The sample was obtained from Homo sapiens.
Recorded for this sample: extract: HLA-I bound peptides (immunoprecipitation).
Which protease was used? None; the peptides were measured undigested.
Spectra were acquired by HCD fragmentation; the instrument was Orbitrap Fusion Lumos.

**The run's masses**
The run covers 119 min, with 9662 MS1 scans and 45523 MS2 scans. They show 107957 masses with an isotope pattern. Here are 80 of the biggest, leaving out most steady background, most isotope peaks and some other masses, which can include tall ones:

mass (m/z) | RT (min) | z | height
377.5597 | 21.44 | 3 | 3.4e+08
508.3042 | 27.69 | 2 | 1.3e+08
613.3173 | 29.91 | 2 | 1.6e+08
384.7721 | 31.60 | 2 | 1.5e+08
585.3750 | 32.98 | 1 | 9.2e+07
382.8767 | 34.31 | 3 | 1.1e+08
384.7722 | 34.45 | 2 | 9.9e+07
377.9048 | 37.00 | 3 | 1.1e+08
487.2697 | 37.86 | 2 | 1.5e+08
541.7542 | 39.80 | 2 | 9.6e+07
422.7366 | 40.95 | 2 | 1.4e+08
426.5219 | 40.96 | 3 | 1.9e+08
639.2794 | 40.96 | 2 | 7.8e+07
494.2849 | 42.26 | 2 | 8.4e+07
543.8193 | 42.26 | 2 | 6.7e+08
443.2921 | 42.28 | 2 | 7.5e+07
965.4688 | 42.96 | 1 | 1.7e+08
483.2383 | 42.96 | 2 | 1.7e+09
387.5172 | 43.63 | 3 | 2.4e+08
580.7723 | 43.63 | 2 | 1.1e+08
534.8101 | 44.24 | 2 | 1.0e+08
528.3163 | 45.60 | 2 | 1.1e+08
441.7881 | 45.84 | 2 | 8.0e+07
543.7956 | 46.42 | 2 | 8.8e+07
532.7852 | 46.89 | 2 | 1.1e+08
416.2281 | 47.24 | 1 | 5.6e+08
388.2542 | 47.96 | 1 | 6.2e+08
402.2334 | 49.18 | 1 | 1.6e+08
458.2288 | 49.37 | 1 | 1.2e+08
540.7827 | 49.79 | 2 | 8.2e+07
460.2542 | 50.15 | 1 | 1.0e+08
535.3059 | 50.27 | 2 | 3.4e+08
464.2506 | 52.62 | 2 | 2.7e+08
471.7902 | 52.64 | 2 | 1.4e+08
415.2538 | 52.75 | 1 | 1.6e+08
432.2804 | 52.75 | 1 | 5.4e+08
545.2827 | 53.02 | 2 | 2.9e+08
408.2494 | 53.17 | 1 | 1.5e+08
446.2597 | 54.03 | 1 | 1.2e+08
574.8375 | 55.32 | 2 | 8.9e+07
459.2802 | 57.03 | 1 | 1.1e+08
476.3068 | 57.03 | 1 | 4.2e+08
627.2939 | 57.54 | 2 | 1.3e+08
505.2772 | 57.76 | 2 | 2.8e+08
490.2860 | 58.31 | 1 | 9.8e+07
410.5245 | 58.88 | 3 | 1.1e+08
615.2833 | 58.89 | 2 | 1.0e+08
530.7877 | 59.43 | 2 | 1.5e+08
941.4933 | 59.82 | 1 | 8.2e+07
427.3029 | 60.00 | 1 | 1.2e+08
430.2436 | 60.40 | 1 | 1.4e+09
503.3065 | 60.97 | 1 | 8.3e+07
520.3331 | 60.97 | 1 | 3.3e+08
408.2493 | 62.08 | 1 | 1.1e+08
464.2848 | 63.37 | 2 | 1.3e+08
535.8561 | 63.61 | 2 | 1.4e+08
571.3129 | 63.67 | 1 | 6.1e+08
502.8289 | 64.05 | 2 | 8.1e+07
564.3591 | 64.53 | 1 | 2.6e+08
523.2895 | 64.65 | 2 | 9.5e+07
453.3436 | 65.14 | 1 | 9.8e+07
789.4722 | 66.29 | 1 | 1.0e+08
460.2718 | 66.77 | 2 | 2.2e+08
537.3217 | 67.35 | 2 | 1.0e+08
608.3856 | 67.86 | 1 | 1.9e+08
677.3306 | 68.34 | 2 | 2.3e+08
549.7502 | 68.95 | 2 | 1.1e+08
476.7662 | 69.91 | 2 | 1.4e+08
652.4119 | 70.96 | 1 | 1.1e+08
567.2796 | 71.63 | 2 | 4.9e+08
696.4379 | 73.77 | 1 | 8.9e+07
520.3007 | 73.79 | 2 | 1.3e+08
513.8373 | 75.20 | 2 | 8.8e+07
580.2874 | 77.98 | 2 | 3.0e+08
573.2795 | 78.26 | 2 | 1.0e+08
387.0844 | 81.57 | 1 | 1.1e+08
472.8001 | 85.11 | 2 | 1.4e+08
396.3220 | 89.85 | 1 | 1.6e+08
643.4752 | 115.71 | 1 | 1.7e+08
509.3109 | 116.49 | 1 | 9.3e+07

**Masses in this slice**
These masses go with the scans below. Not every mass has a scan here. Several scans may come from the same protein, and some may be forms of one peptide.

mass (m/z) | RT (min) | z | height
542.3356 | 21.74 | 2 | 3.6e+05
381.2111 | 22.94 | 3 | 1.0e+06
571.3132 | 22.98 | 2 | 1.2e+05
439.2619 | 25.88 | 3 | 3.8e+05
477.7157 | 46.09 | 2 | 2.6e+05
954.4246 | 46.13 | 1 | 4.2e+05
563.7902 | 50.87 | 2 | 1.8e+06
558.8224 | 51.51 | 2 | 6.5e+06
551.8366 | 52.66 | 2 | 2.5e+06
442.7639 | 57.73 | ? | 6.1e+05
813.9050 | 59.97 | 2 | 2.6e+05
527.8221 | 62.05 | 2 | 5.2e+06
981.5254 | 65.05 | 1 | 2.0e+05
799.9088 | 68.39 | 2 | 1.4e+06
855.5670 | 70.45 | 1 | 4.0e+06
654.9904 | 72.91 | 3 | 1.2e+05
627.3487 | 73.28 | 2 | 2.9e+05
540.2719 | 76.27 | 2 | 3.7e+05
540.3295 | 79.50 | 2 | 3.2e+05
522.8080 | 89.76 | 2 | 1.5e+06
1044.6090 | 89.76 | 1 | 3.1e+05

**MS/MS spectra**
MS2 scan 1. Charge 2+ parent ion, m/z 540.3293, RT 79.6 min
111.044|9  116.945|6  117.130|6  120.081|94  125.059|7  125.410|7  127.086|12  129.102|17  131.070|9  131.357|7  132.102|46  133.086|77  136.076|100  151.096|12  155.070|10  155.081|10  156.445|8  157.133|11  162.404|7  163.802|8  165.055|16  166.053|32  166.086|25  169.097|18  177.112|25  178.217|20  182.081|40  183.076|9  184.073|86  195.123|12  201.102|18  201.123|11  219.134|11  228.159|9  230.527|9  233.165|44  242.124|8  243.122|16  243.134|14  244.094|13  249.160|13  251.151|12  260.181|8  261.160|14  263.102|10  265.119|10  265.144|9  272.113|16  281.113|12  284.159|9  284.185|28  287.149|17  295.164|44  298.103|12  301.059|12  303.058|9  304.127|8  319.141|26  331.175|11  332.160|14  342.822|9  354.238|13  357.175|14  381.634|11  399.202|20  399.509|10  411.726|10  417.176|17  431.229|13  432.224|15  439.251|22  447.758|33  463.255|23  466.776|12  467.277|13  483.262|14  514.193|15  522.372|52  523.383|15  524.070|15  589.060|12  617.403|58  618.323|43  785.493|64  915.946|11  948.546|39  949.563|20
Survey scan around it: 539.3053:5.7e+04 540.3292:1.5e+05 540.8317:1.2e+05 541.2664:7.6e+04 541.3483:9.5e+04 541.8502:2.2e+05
Proposed sequence: KYLLVPAYI
Conf.: likely, 80%
Competing matches: none in contention
From: Dol-P-Glc:Glc(2)Man(9)GlcNAc(2)-PP-Dol alpha-1,2-glucosyltransferase (ALG10, Q5BKT4) (or a close relative), if the peptide is right
Assigned peaks:
132.102  y1
295.164  y2
463.255  y4
617.403  b5
785.493  b7
948.546  b8
332.160  int PAY
431.229  int VPAY
136.076  imm(Y)

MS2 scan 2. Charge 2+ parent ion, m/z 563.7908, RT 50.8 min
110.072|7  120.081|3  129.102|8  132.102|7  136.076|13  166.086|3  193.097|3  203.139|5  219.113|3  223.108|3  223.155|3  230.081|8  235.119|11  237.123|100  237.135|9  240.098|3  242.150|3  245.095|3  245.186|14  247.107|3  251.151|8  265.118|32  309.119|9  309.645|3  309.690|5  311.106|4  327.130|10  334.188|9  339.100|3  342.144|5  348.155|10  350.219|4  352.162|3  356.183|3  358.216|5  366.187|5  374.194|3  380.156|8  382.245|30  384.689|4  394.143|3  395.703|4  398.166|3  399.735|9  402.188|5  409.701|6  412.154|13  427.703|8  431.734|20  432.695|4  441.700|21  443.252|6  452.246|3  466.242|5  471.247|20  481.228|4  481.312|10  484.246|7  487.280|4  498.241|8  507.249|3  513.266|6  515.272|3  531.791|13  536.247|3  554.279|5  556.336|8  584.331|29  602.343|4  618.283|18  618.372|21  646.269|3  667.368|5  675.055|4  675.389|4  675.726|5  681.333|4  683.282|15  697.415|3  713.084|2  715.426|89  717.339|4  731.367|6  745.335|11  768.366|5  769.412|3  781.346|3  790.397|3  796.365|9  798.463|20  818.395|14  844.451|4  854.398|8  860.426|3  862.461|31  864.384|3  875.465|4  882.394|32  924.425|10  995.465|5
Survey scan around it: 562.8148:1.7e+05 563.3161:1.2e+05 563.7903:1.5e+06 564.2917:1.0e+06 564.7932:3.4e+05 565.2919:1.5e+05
Proposed sequence: TYM[+15.9949]PHVHIL
Conf.: confident, 99%
Competing matches: none in contention
From: F-box only protein 38 (FBXO38, Q6PIJ6)
Assigned peaks:
132.102  y1
245.186  y2
382.245  y3
481.312  y4
618.372  y5
309.690  y5 2+
715.426  y6
358.216  y6 2+
862.461  y7
431.734  y7 2+
513.266  y8 2+
265.118  b2
412.154  b3
646.269  b5
745.335  b6
882.394  b7
441.700  b7 2+
498.241  b8 2+
798.463  y7-CH4SO
399.735  y7-CH4SO 2+
247.107  b2-H2O
348.155  b3-CH4SO
394.143  b3-H2O
681.333  b6-CH4SO
818.395  b7-CH4SO
864.384  b7-H2O
432.695  b7-H2O 2+
237.123  a2
717.339  a6
854.398  a7
531.791  prec-CH4SO 2+
223.155  int HI-CO
235.119  int PH
237.135  int HV
245.095  int M[+15.9949]P
251.151  int HI
311.106  int YM[+15.9949]
334.188  int PHV
350.219  int VHI
374.194  int HVH
471.247  int PHVH
487.280  int HVHI
584.331  int PHVHI
110.072  imm(H)
136.076  imm(Y)
Likely also present: YRTDM[+15.9949]IQAL (2+), giving y2 203.139, b4 536.247, b5 683.282, b6 796.365, b7 924.425, b8 995.465

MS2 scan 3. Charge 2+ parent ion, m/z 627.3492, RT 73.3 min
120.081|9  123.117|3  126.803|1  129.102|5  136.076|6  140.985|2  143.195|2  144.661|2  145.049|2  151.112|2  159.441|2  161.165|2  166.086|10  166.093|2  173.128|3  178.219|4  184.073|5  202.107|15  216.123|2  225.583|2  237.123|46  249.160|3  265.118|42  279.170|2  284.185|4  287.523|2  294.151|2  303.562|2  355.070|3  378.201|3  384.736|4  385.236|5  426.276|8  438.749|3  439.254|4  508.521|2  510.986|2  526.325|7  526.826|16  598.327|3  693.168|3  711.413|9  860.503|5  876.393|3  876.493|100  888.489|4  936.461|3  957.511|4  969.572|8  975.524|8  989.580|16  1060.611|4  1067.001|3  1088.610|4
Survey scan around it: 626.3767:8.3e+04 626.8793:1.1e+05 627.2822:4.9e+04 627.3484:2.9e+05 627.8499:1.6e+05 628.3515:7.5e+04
Proposed sequence: TYIPSRAVSLF
Conf.: confident, 99%
Competing matches: none in contention
From: NLR family CARD domain-containing protein 4 (NLRC4, Q9NPP4)
Assigned peaks:
166.086  y1
279.170  y2
876.493  y8
438.749  y8 2+
989.580  y9
265.118  b2
378.201  b3
888.489  b8
975.524  b9
1088.610  b10
957.511  b9-H2O
237.123  a2
860.503  a8
1060.611  a10
598.327  int PSRAVS
120.081  imm(F)
136.076  imm(Y)

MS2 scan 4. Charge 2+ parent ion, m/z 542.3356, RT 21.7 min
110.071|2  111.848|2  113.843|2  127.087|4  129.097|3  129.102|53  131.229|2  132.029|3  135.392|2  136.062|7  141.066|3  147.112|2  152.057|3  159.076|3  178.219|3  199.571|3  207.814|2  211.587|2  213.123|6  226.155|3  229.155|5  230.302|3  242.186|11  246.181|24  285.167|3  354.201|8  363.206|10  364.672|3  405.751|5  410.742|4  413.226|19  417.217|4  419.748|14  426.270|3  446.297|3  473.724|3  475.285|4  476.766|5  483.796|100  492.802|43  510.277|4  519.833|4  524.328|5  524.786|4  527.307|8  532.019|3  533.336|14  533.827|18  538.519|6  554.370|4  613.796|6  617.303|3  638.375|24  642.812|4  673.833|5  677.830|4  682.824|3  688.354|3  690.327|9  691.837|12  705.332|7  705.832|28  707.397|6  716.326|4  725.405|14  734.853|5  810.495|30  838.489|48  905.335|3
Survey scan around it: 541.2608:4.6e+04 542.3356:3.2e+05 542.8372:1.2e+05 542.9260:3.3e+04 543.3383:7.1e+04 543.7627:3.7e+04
Proposed sequence: RQQPKSLKV
Conf.: confident, 99%
Competing matches: none in contention
From: Serine/threonine-protein kinase TAO2 (TAOK2, Q9UL54)
Assigned peaks:
246.181  y2
446.297  y4
285.167  b2
413.226  b3
510.277  b4
638.375  b5
725.405  b6
363.206  b6 2+
838.489  b7
419.748  b7 2+
483.796  b8 2+
229.155  y2-NH3
707.397  b6-H2O
354.201  b6-H2O 2+
410.742  b7-H2O 2+
475.285  b8-NH3 2+
810.495  a7
533.827  prec-NH3 2+
226.155  int PK
242.186  int LK
426.270  int PKSL
554.370  int PKSLK

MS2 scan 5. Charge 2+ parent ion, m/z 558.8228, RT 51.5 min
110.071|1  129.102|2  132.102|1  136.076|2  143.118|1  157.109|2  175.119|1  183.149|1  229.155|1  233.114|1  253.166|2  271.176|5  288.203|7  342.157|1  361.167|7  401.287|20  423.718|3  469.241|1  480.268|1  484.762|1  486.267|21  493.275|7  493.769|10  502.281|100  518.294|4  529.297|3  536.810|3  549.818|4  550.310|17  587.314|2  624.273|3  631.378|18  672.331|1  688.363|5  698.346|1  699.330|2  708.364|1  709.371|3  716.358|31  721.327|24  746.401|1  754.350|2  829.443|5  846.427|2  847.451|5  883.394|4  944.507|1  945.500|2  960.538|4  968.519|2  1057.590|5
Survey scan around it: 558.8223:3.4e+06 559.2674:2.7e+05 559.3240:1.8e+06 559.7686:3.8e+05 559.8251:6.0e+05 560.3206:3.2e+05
Proposed sequence: RLTDTEIRI
Conf.: confident, 99%
Competing matches: none in contention
From: NLR family CARD domain-containing protein 4 (NLRC4, Q9NPP4)
Assigned peaks:
132.102  y1
288.203  y2
401.287  y3
631.378  y5
746.401  y6
847.451  y7
960.538  y8
486.267  b4
587.314  b5
716.358  b6
829.443  b7
493.275  b8 2+
271.176  y2-NH3
253.166  b2-NH3
469.241  b4-NH3
698.346  b6-H2O
699.330  b6-NH3
968.519  b8-NH3
484.762  b8-NH3 2+
688.363  a6
549.818  prec-H2O 2+
550.310  prec-NH3 2+

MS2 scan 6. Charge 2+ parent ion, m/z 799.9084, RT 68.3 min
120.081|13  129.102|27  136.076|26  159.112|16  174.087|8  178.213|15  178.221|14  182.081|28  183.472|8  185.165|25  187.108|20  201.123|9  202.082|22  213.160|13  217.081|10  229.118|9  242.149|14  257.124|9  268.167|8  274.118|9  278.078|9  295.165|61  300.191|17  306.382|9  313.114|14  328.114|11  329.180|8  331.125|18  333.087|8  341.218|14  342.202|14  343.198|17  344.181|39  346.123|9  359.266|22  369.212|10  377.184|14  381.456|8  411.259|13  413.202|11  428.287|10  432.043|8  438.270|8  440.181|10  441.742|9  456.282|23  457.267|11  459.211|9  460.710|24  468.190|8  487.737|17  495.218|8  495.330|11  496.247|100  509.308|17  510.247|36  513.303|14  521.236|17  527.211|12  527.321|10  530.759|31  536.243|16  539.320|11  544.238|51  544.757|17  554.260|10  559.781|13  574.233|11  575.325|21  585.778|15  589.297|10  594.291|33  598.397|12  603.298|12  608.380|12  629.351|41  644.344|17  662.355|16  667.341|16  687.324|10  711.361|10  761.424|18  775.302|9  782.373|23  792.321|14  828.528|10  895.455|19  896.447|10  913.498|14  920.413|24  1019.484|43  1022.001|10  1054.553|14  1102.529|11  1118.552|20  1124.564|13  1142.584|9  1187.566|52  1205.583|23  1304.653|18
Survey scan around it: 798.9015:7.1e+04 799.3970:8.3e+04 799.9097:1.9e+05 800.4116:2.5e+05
Proposed sequence: NSENVTM[+15.9949]KVVSVLY
Conf.: confident, 99%
Competing matches: none in contention
From: V-set domain-containing T-cell activation inhibitor 1 (VTCN1, Q7Z7D3)
Assigned peaks:
182.081  y1
295.165  y2
202.082  b2
331.125  b3
544.238  b5
792.321  b7
920.413  b8
460.710  b8 2+
1019.484  b9
510.247  b9 2+
1118.552  b10
559.781  b10 2+
1205.583  b11
603.298  b11 2+
1304.653  b12
313.114  b3-H2O
527.211  b5-NH3
1054.553  b10-CH4SO
1187.566  b11-H2O
594.291  b11-H2O 2+
174.087  a2
300.191  int SVL
377.184  int TM[+15.9949]K
136.076  imm(Y)

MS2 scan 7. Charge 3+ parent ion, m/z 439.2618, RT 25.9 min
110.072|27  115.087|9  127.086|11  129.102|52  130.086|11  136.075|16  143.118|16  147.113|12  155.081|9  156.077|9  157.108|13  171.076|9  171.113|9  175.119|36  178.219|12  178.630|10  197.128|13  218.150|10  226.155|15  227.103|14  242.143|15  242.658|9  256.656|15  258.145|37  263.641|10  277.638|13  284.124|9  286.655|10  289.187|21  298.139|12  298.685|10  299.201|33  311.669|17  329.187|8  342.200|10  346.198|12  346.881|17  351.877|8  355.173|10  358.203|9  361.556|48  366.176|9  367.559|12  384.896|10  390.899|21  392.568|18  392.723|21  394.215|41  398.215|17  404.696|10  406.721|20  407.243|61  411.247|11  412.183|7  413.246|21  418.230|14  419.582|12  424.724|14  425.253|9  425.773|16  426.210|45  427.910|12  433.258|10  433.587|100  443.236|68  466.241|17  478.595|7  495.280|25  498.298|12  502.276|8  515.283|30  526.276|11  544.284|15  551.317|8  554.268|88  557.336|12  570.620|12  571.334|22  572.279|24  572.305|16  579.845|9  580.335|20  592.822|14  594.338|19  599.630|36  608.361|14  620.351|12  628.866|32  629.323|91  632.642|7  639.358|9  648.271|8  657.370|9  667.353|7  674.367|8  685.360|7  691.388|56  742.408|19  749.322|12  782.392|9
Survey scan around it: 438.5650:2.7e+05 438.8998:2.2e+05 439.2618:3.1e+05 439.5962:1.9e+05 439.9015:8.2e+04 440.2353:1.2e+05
Proposed sequence: RRAQLPKYQR
Conf.: confident, 99%
Competing matches: none in contention
From: BUB3-interacting and GLEBS motif-containing protein ZNF207 (ZNF207, O43670)
Assigned peaks:
175.119  y1
466.241  y3
594.338  y4
691.388  y5
346.198  y5 2+
580.335  y9 2+
157.108  b2 2+
256.656  b4 2+
425.773  b7 2+
571.334  b9 2+
674.367  y5-NH3
495.280  b4-NH3
608.361  b5-NH3
498.298  b8-H2O 2+
433.258  prec-H2O 3+
433.587  prec-NH3 3+
136.075  imm(Y)

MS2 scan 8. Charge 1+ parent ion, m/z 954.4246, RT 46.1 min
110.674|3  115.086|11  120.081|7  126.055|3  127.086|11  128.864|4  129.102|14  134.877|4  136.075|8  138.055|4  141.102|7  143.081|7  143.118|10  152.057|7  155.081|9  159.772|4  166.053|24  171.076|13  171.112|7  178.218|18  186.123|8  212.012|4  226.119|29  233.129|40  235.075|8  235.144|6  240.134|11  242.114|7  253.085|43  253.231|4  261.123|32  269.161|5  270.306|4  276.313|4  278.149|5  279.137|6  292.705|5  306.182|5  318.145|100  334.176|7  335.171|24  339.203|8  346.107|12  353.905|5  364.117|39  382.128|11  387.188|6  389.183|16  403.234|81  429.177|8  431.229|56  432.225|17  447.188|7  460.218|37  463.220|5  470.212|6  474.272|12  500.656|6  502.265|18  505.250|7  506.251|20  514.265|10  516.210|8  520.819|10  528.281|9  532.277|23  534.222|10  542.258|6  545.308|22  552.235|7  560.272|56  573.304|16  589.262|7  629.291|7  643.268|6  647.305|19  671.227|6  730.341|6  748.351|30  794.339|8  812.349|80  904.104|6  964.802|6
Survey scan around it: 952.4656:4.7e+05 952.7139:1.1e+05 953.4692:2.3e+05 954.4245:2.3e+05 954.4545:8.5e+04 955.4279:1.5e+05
Proposed sequence: AAPYGIESM[+15.9949]
Conf.: confident, 99%
Competing matches: none in contention
From: Tyrosine-protein phosphatase non-receptor type 1 (PTPN1, P18031)
Assigned peaks:
166.053  y1
253.085  y2
382.128  y3
552.235  y5
812.349  y7
143.081  b2
240.134  b3
460.218  b5
573.304  b6
235.075  y2-H2O
364.117  y3-H2O
534.222  y5-H2O
748.351  y7-CH4SO
794.339  y7-H2O
115.086  a2
432.225  a5
545.308  a6
318.145  int PYG
334.176  int YGI
387.188  int GIES
389.183  int APYG
431.229  int PYGI
463.220  int YGIE
560.272  int PYGIE
647.305  int PYGIES
136.075  imm(Y)

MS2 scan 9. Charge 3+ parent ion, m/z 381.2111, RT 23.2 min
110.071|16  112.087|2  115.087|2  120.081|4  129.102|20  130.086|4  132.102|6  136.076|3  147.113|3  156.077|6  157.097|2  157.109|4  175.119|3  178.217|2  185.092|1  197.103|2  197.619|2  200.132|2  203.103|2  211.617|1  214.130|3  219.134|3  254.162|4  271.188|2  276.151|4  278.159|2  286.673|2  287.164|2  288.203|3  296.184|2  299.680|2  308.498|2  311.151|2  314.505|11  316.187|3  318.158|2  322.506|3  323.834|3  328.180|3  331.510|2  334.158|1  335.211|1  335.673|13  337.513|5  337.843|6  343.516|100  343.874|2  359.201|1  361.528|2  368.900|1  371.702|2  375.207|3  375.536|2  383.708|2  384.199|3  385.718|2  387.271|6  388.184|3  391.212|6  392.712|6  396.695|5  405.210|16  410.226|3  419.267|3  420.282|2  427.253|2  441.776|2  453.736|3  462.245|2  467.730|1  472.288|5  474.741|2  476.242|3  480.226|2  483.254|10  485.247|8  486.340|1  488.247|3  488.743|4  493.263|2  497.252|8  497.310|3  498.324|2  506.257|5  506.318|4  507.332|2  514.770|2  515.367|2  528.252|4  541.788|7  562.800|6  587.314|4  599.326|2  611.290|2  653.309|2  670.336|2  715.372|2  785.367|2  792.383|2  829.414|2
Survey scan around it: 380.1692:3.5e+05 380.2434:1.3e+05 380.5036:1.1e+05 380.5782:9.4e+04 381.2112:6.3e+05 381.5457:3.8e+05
Proposed sequence: RRNQDRPSL
Conf.: confident, 99%
Competing matches: none in contention
From: Ceramide synthase 2 (CERS2, Q96G23)
Assigned peaks:
132.102  y1
219.134  y2
316.187  y3
472.288  y4
587.314  y5
715.372  y6
829.414  y7
493.263  y8 2+
157.109  b2 2+
427.253  b3
214.130  b3 2+
278.159  b4 2+
670.336  b5
335.673  b5 2+
462.245  b7 2+
296.184  b2-NH3
410.226  b3-NH3
653.309  b5-NH3
405.210  b6-NH3 2+
453.736  b7-NH3 2+
497.252  b8-NH3 2+
375.207  prec-H2O 3+
375.536  prec-NH3 3+
112.087  imm(R-NH3)

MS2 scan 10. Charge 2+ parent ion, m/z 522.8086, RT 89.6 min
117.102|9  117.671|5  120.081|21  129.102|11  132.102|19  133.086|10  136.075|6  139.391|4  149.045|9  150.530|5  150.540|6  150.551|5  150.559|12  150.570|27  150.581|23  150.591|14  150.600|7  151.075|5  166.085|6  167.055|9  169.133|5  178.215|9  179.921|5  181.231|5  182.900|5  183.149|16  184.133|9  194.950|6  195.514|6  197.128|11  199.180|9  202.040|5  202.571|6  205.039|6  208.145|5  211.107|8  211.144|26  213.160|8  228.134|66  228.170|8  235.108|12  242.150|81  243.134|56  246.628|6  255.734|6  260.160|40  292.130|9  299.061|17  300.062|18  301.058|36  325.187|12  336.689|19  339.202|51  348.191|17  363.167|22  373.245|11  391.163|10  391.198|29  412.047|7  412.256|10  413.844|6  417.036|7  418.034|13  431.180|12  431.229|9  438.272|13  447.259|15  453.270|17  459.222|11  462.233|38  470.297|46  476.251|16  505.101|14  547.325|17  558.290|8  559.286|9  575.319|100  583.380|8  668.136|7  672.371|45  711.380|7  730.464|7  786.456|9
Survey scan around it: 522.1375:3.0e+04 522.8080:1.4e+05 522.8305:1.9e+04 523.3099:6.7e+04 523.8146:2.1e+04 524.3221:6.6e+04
Proposed sequence: VQYALPLQL
Conf.: confident, 99%
Competing matches: none in contention
From: Importin-8 (IPO8, O15397)
Assigned peaks:
132.102  y1
260.160  y2
373.245  y3
470.297  y4
583.380  y5
228.134  b2
391.198  b3
462.233  b4
575.319  b5
672.371  b6
242.150  y2-H2O
243.134  y2-NH3
453.270  y4-NH3
211.107  b2-NH3
558.290  b5-NH3
547.325  a5
339.202  int PLQ
348.191  int YAL
363.167  int QYA
476.251  int QYAL
136.075  imm(Y)

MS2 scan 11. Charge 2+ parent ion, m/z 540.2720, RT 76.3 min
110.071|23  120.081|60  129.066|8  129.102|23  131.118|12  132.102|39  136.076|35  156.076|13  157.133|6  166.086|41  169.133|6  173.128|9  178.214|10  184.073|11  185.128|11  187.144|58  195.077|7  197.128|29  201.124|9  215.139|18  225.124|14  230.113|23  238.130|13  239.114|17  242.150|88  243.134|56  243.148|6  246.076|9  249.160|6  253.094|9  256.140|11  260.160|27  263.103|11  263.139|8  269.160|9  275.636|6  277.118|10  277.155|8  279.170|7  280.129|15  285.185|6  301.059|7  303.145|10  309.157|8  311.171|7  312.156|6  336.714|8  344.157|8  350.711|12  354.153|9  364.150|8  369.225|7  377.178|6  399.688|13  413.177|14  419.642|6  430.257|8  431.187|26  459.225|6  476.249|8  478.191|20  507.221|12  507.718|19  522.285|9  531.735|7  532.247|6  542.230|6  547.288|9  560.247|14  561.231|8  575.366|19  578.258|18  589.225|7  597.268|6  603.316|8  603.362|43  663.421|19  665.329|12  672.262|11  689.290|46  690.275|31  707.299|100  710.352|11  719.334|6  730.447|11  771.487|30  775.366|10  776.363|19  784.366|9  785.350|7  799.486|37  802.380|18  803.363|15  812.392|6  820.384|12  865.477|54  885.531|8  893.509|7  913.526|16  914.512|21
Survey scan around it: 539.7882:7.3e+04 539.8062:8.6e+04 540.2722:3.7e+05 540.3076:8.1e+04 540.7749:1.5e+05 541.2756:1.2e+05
Proposed sequence: TQNSFELQI
Conf.: probable, 95%
Competing matches: none in contention
From: Protocadherin gamma-B4 (PCDHGB4, Q9UN71) (or a close relative)
Assigned peaks:
132.102  y1
260.160  y2
230.113  b2
344.157  b3
431.187  b4
578.258  b5
707.299  b6
820.384  b7
242.150  y2-H2O
243.134  y2-NH3
413.177  b4-H2O
560.247  b5-H2O
561.231  b5-NH3
689.290  b6-H2O
690.275  b6-NH3
802.380  b7-H2O
803.363  b7-NH3
364.150  int SFE
478.191  int NSFE
120.081  imm(F)

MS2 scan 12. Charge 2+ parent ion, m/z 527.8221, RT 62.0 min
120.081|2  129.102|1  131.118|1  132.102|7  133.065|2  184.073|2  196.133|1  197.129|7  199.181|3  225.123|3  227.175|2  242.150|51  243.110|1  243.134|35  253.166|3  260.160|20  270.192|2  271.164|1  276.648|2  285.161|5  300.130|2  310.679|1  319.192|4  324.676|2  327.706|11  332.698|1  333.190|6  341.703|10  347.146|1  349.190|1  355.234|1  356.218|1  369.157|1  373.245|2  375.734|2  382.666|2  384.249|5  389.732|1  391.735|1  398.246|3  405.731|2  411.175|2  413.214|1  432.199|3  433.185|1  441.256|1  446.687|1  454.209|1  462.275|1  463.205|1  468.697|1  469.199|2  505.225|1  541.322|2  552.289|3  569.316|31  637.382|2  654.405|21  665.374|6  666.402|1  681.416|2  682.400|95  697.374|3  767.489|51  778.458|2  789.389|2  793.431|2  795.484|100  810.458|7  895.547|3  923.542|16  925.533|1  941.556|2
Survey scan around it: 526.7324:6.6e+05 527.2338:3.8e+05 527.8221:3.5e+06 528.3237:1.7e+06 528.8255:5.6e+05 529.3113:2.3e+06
Proposed sequence: IRNGQLIQL
Conf.: confident, 99%
Competing matches: none in contention
From: Plasma membrane calcium-transporting ATPase 4 (ATP2B4, P23634)
Assigned peaks:
132.102  y1
260.160  y2
373.245  y3
941.556  y8
270.192  b2
441.256  b4
569.316  b5
285.161  b5 2+
682.400  b6
341.703  b6 2+
795.484  b7
398.246  b7 2+
923.542  b8
462.275  b8 2+
242.150  y2-H2O
243.134  y2-NH3
355.234  y3-H2O
356.218  y3-NH3
253.166  b2-NH3
552.289  b5-NH3
276.648  b5-NH3 2+
665.374  b6-NH3
332.698  b6-H2O 2+
333.190  b6-NH3 2+
778.458  b7-NH3
389.732  b7-NH3 2+
541.322  a5
654.405  a6
767.489  a7
895.547  a8
199.181  int LI-CO
227.175  int LI
300.130  int NGQ
413.214  int NGQL

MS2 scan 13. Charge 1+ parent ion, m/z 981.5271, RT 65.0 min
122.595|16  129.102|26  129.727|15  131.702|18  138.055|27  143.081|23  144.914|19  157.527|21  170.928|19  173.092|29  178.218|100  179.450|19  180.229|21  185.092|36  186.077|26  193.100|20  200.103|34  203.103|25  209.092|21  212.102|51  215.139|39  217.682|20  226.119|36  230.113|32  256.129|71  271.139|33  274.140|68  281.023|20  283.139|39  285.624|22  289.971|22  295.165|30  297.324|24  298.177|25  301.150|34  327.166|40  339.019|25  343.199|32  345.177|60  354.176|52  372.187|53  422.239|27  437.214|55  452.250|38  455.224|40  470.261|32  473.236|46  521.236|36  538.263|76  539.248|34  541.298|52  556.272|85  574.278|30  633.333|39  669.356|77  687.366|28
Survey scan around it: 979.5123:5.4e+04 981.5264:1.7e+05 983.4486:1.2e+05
Proposed sequence: TTAAQTLLY
Conf.: confident, 99%
Competing matches: none in contention
From: Importin-8 (IPO8, O15397)
Assigned peaks:
295.165  y2
203.103  b2
274.140  b3
345.177  b4
473.236  b5
574.278  b6
687.366  b7
327.166  b4-H2O
455.224  b5-H2O
556.272  b6-H2O
669.356  b7-H2O
271.139  int AAQ
283.139  int AQT-H2O
301.150  int AQT
343.199  int QTL
372.187  int TAAQ

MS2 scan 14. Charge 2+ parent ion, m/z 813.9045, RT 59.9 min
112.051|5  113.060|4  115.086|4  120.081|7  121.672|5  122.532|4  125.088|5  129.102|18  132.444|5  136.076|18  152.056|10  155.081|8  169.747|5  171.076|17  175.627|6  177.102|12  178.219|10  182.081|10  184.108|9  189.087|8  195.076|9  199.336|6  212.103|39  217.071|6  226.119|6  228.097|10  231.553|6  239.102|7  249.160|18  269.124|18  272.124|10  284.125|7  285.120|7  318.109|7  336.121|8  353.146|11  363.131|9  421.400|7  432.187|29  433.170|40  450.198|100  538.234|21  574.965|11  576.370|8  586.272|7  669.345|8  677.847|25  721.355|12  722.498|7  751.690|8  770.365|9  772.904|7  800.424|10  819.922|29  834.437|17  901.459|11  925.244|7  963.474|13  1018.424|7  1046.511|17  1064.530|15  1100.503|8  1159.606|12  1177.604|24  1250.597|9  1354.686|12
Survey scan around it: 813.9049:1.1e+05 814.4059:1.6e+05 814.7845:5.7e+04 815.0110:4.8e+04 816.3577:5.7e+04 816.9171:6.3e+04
Proposed sequence: YLDSNKIETIPNGY
Conf.: confident, 99%
Competing matches: none in contention
From: Prolargin (PRELP, P51888)
Assigned peaks:
182.081  y1
239.102  y2
353.146  y3
450.198  y4
721.355  b6
834.437  b7
963.474  b8
1064.530  b9
1177.604  b10
336.121  y3-NH3
432.187  y4-H2O
433.170  y4-NH3
1046.511  b9-H2O
1159.606  b10-H2O
249.160  a2
269.124  int PNG
136.076  imm(Y)

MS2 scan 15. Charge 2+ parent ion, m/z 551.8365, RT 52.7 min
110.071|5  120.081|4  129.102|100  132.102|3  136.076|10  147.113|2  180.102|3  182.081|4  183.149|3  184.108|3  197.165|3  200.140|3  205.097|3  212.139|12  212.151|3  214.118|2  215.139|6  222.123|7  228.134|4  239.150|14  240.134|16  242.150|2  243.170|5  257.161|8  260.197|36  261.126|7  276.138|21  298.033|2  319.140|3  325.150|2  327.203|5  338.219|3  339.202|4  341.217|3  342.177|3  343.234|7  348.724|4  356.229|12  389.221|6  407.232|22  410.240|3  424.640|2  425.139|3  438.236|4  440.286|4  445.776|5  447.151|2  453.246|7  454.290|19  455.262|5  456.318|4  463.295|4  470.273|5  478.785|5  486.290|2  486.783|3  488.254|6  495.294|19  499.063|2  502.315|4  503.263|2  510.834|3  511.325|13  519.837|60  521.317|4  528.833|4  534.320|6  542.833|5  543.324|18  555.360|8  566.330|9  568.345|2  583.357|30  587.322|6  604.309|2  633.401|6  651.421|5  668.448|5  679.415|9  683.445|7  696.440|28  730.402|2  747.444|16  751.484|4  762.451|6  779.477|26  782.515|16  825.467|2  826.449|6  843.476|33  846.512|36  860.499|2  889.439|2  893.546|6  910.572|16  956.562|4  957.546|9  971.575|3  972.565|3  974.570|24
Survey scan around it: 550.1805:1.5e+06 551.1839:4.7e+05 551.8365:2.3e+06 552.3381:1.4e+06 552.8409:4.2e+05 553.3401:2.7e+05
Proposed sequence: KQVNILM[+15.9949]KL
Conf.: confident, 99%
Competing matches: none in contention
From: Exocyst complex component 1 (EXOC1, Q9NV70)
Assigned peaks:
132.102  y1
260.197  y2
407.232  y3
633.401  y5
747.444  y6
846.512  y7
974.570  y8
257.161  b2
356.229  b3
470.273  b4
583.357  b5
696.440  b6
348.724  b6 2+
843.476  b7
971.575  b8
486.290  b8 2+
243.170  y2-NH3
343.234  y3-CH4SO
389.221  y3-H2O
456.318  y4-CH4SO
683.445  y6-CH4SO
782.515  y7-CH4SO
910.572  y8-CH4SO
957.546  y8-NH3
239.150  b2-H2O
240.134  b2-NH3
338.219  b3-H2O
339.202  b3-NH3
453.246  b4-NH3
566.330  b5-NH3
679.415  b6-NH3
779.477  b7-CH4SO
825.467  b7-H2O
826.449  b7-NH3
555.360  a5
668.448  a6
519.837  prec-CH4SO 2+
542.833  prec-H2O 2+
543.324  prec-NH3 2+
200.140  int QV-CO
214.118  int VN
228.134  int QV
261.126  int LM[+15.9949]
276.138  int M[+15.9949]K
327.203  int VNI
341.217  int NIL
342.177  int QVN
440.286  int VNIL
455.262  int QVNI
488.254  int NILM[+15.9949]

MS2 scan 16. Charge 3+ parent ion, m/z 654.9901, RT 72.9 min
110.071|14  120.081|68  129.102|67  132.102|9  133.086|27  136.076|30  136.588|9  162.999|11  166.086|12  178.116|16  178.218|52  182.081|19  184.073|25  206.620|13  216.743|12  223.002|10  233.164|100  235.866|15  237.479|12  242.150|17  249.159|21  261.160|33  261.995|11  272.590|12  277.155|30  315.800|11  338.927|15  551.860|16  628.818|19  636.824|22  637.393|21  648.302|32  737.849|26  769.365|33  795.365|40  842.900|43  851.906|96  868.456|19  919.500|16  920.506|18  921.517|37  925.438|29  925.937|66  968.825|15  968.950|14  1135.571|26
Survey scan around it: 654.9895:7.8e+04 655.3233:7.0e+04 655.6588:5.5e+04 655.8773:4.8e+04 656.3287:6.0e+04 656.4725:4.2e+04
Proposed sequence: IFIDSDHTDNQRILEF
Conf.: probable, 95%
Competing matches: none in contention
From: Protein disulfide-isomerase (P4HB, P07237)
Assigned peaks:
166.086  y1
919.500  y7
1135.571  y9
636.824  y10 2+
737.849  y12 2+
795.365  y13 2+
851.906  y14 2+
925.438  y15 2+
261.160  b2
842.900  y14-H2O 2+
233.164  a2
110.071  imm(H)
120.081  imm(F)
920.506  y7 M+1

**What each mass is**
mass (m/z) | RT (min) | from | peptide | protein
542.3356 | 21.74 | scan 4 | RQQPKSLKV | TAOK2
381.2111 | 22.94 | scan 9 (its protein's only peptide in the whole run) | RRNQDRPSL | CERS2 (rests on one peptide)
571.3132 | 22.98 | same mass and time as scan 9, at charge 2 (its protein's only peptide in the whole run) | RRNQDRPSL | CERS2 (rests on one peptide)
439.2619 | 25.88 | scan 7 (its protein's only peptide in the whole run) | RRAQLPKYQR | ZNF207 (rests on one peptide)
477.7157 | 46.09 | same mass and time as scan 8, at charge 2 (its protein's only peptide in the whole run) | AAPYGIESM[+15.9949] | PTPN1 (rests on one peptide)
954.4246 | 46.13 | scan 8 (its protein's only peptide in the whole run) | AAPYGIESM[+15.9949] | PTPN1 (rests on one peptide)
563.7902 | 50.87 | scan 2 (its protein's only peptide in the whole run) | TYM[+15.9949]PHVHIL | FBXO38 (rests on one peptide)
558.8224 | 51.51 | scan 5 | RLTDTEIRI | NLRC4
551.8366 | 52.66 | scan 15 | KQVNILM[+15.9949]KL | EXOC1
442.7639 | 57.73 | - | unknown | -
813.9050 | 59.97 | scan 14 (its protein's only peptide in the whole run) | YLDSNKIETIPNGY | PRELP (rests on one peptide)
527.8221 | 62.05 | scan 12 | IRNGQLIQL | ATP2B4
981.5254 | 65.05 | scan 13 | TTAAQTLLY | IPO8
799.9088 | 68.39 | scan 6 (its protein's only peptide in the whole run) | NSENVTM[+15.9949]KVVSVLY | VTCN1 (rests on one peptide)
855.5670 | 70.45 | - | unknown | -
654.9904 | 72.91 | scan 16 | IFIDSDHTDNQRILEF | P4HB
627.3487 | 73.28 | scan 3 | TYIPSRAVSLF | NLRC4
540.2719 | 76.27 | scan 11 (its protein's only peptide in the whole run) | TQNSFELQI | PCDHGB4 (or a close relative) (rests on one peptide)
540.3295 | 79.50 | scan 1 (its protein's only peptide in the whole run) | KYLLVPAYI (uncertain) | ALG10 (or a close relative), if the peptide is right (rests on one peptide)
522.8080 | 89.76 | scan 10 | VQYALPLQL | IPO8
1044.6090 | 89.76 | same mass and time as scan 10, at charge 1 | VQYALPLQL | IPO8

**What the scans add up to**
- Scans 3 and 5: 2 peptides of NLR family CARD domain-containing protein 4 (NLRC4, Q9NPP4). These scans cover residues 642-652 and 918-926 of its 1024 residues.
- Scans 10 and 13: 2 peptides of Importin-8 (IPO8, O15397). These scans cover residues 212-220 and 391-399 of its 1037 residues.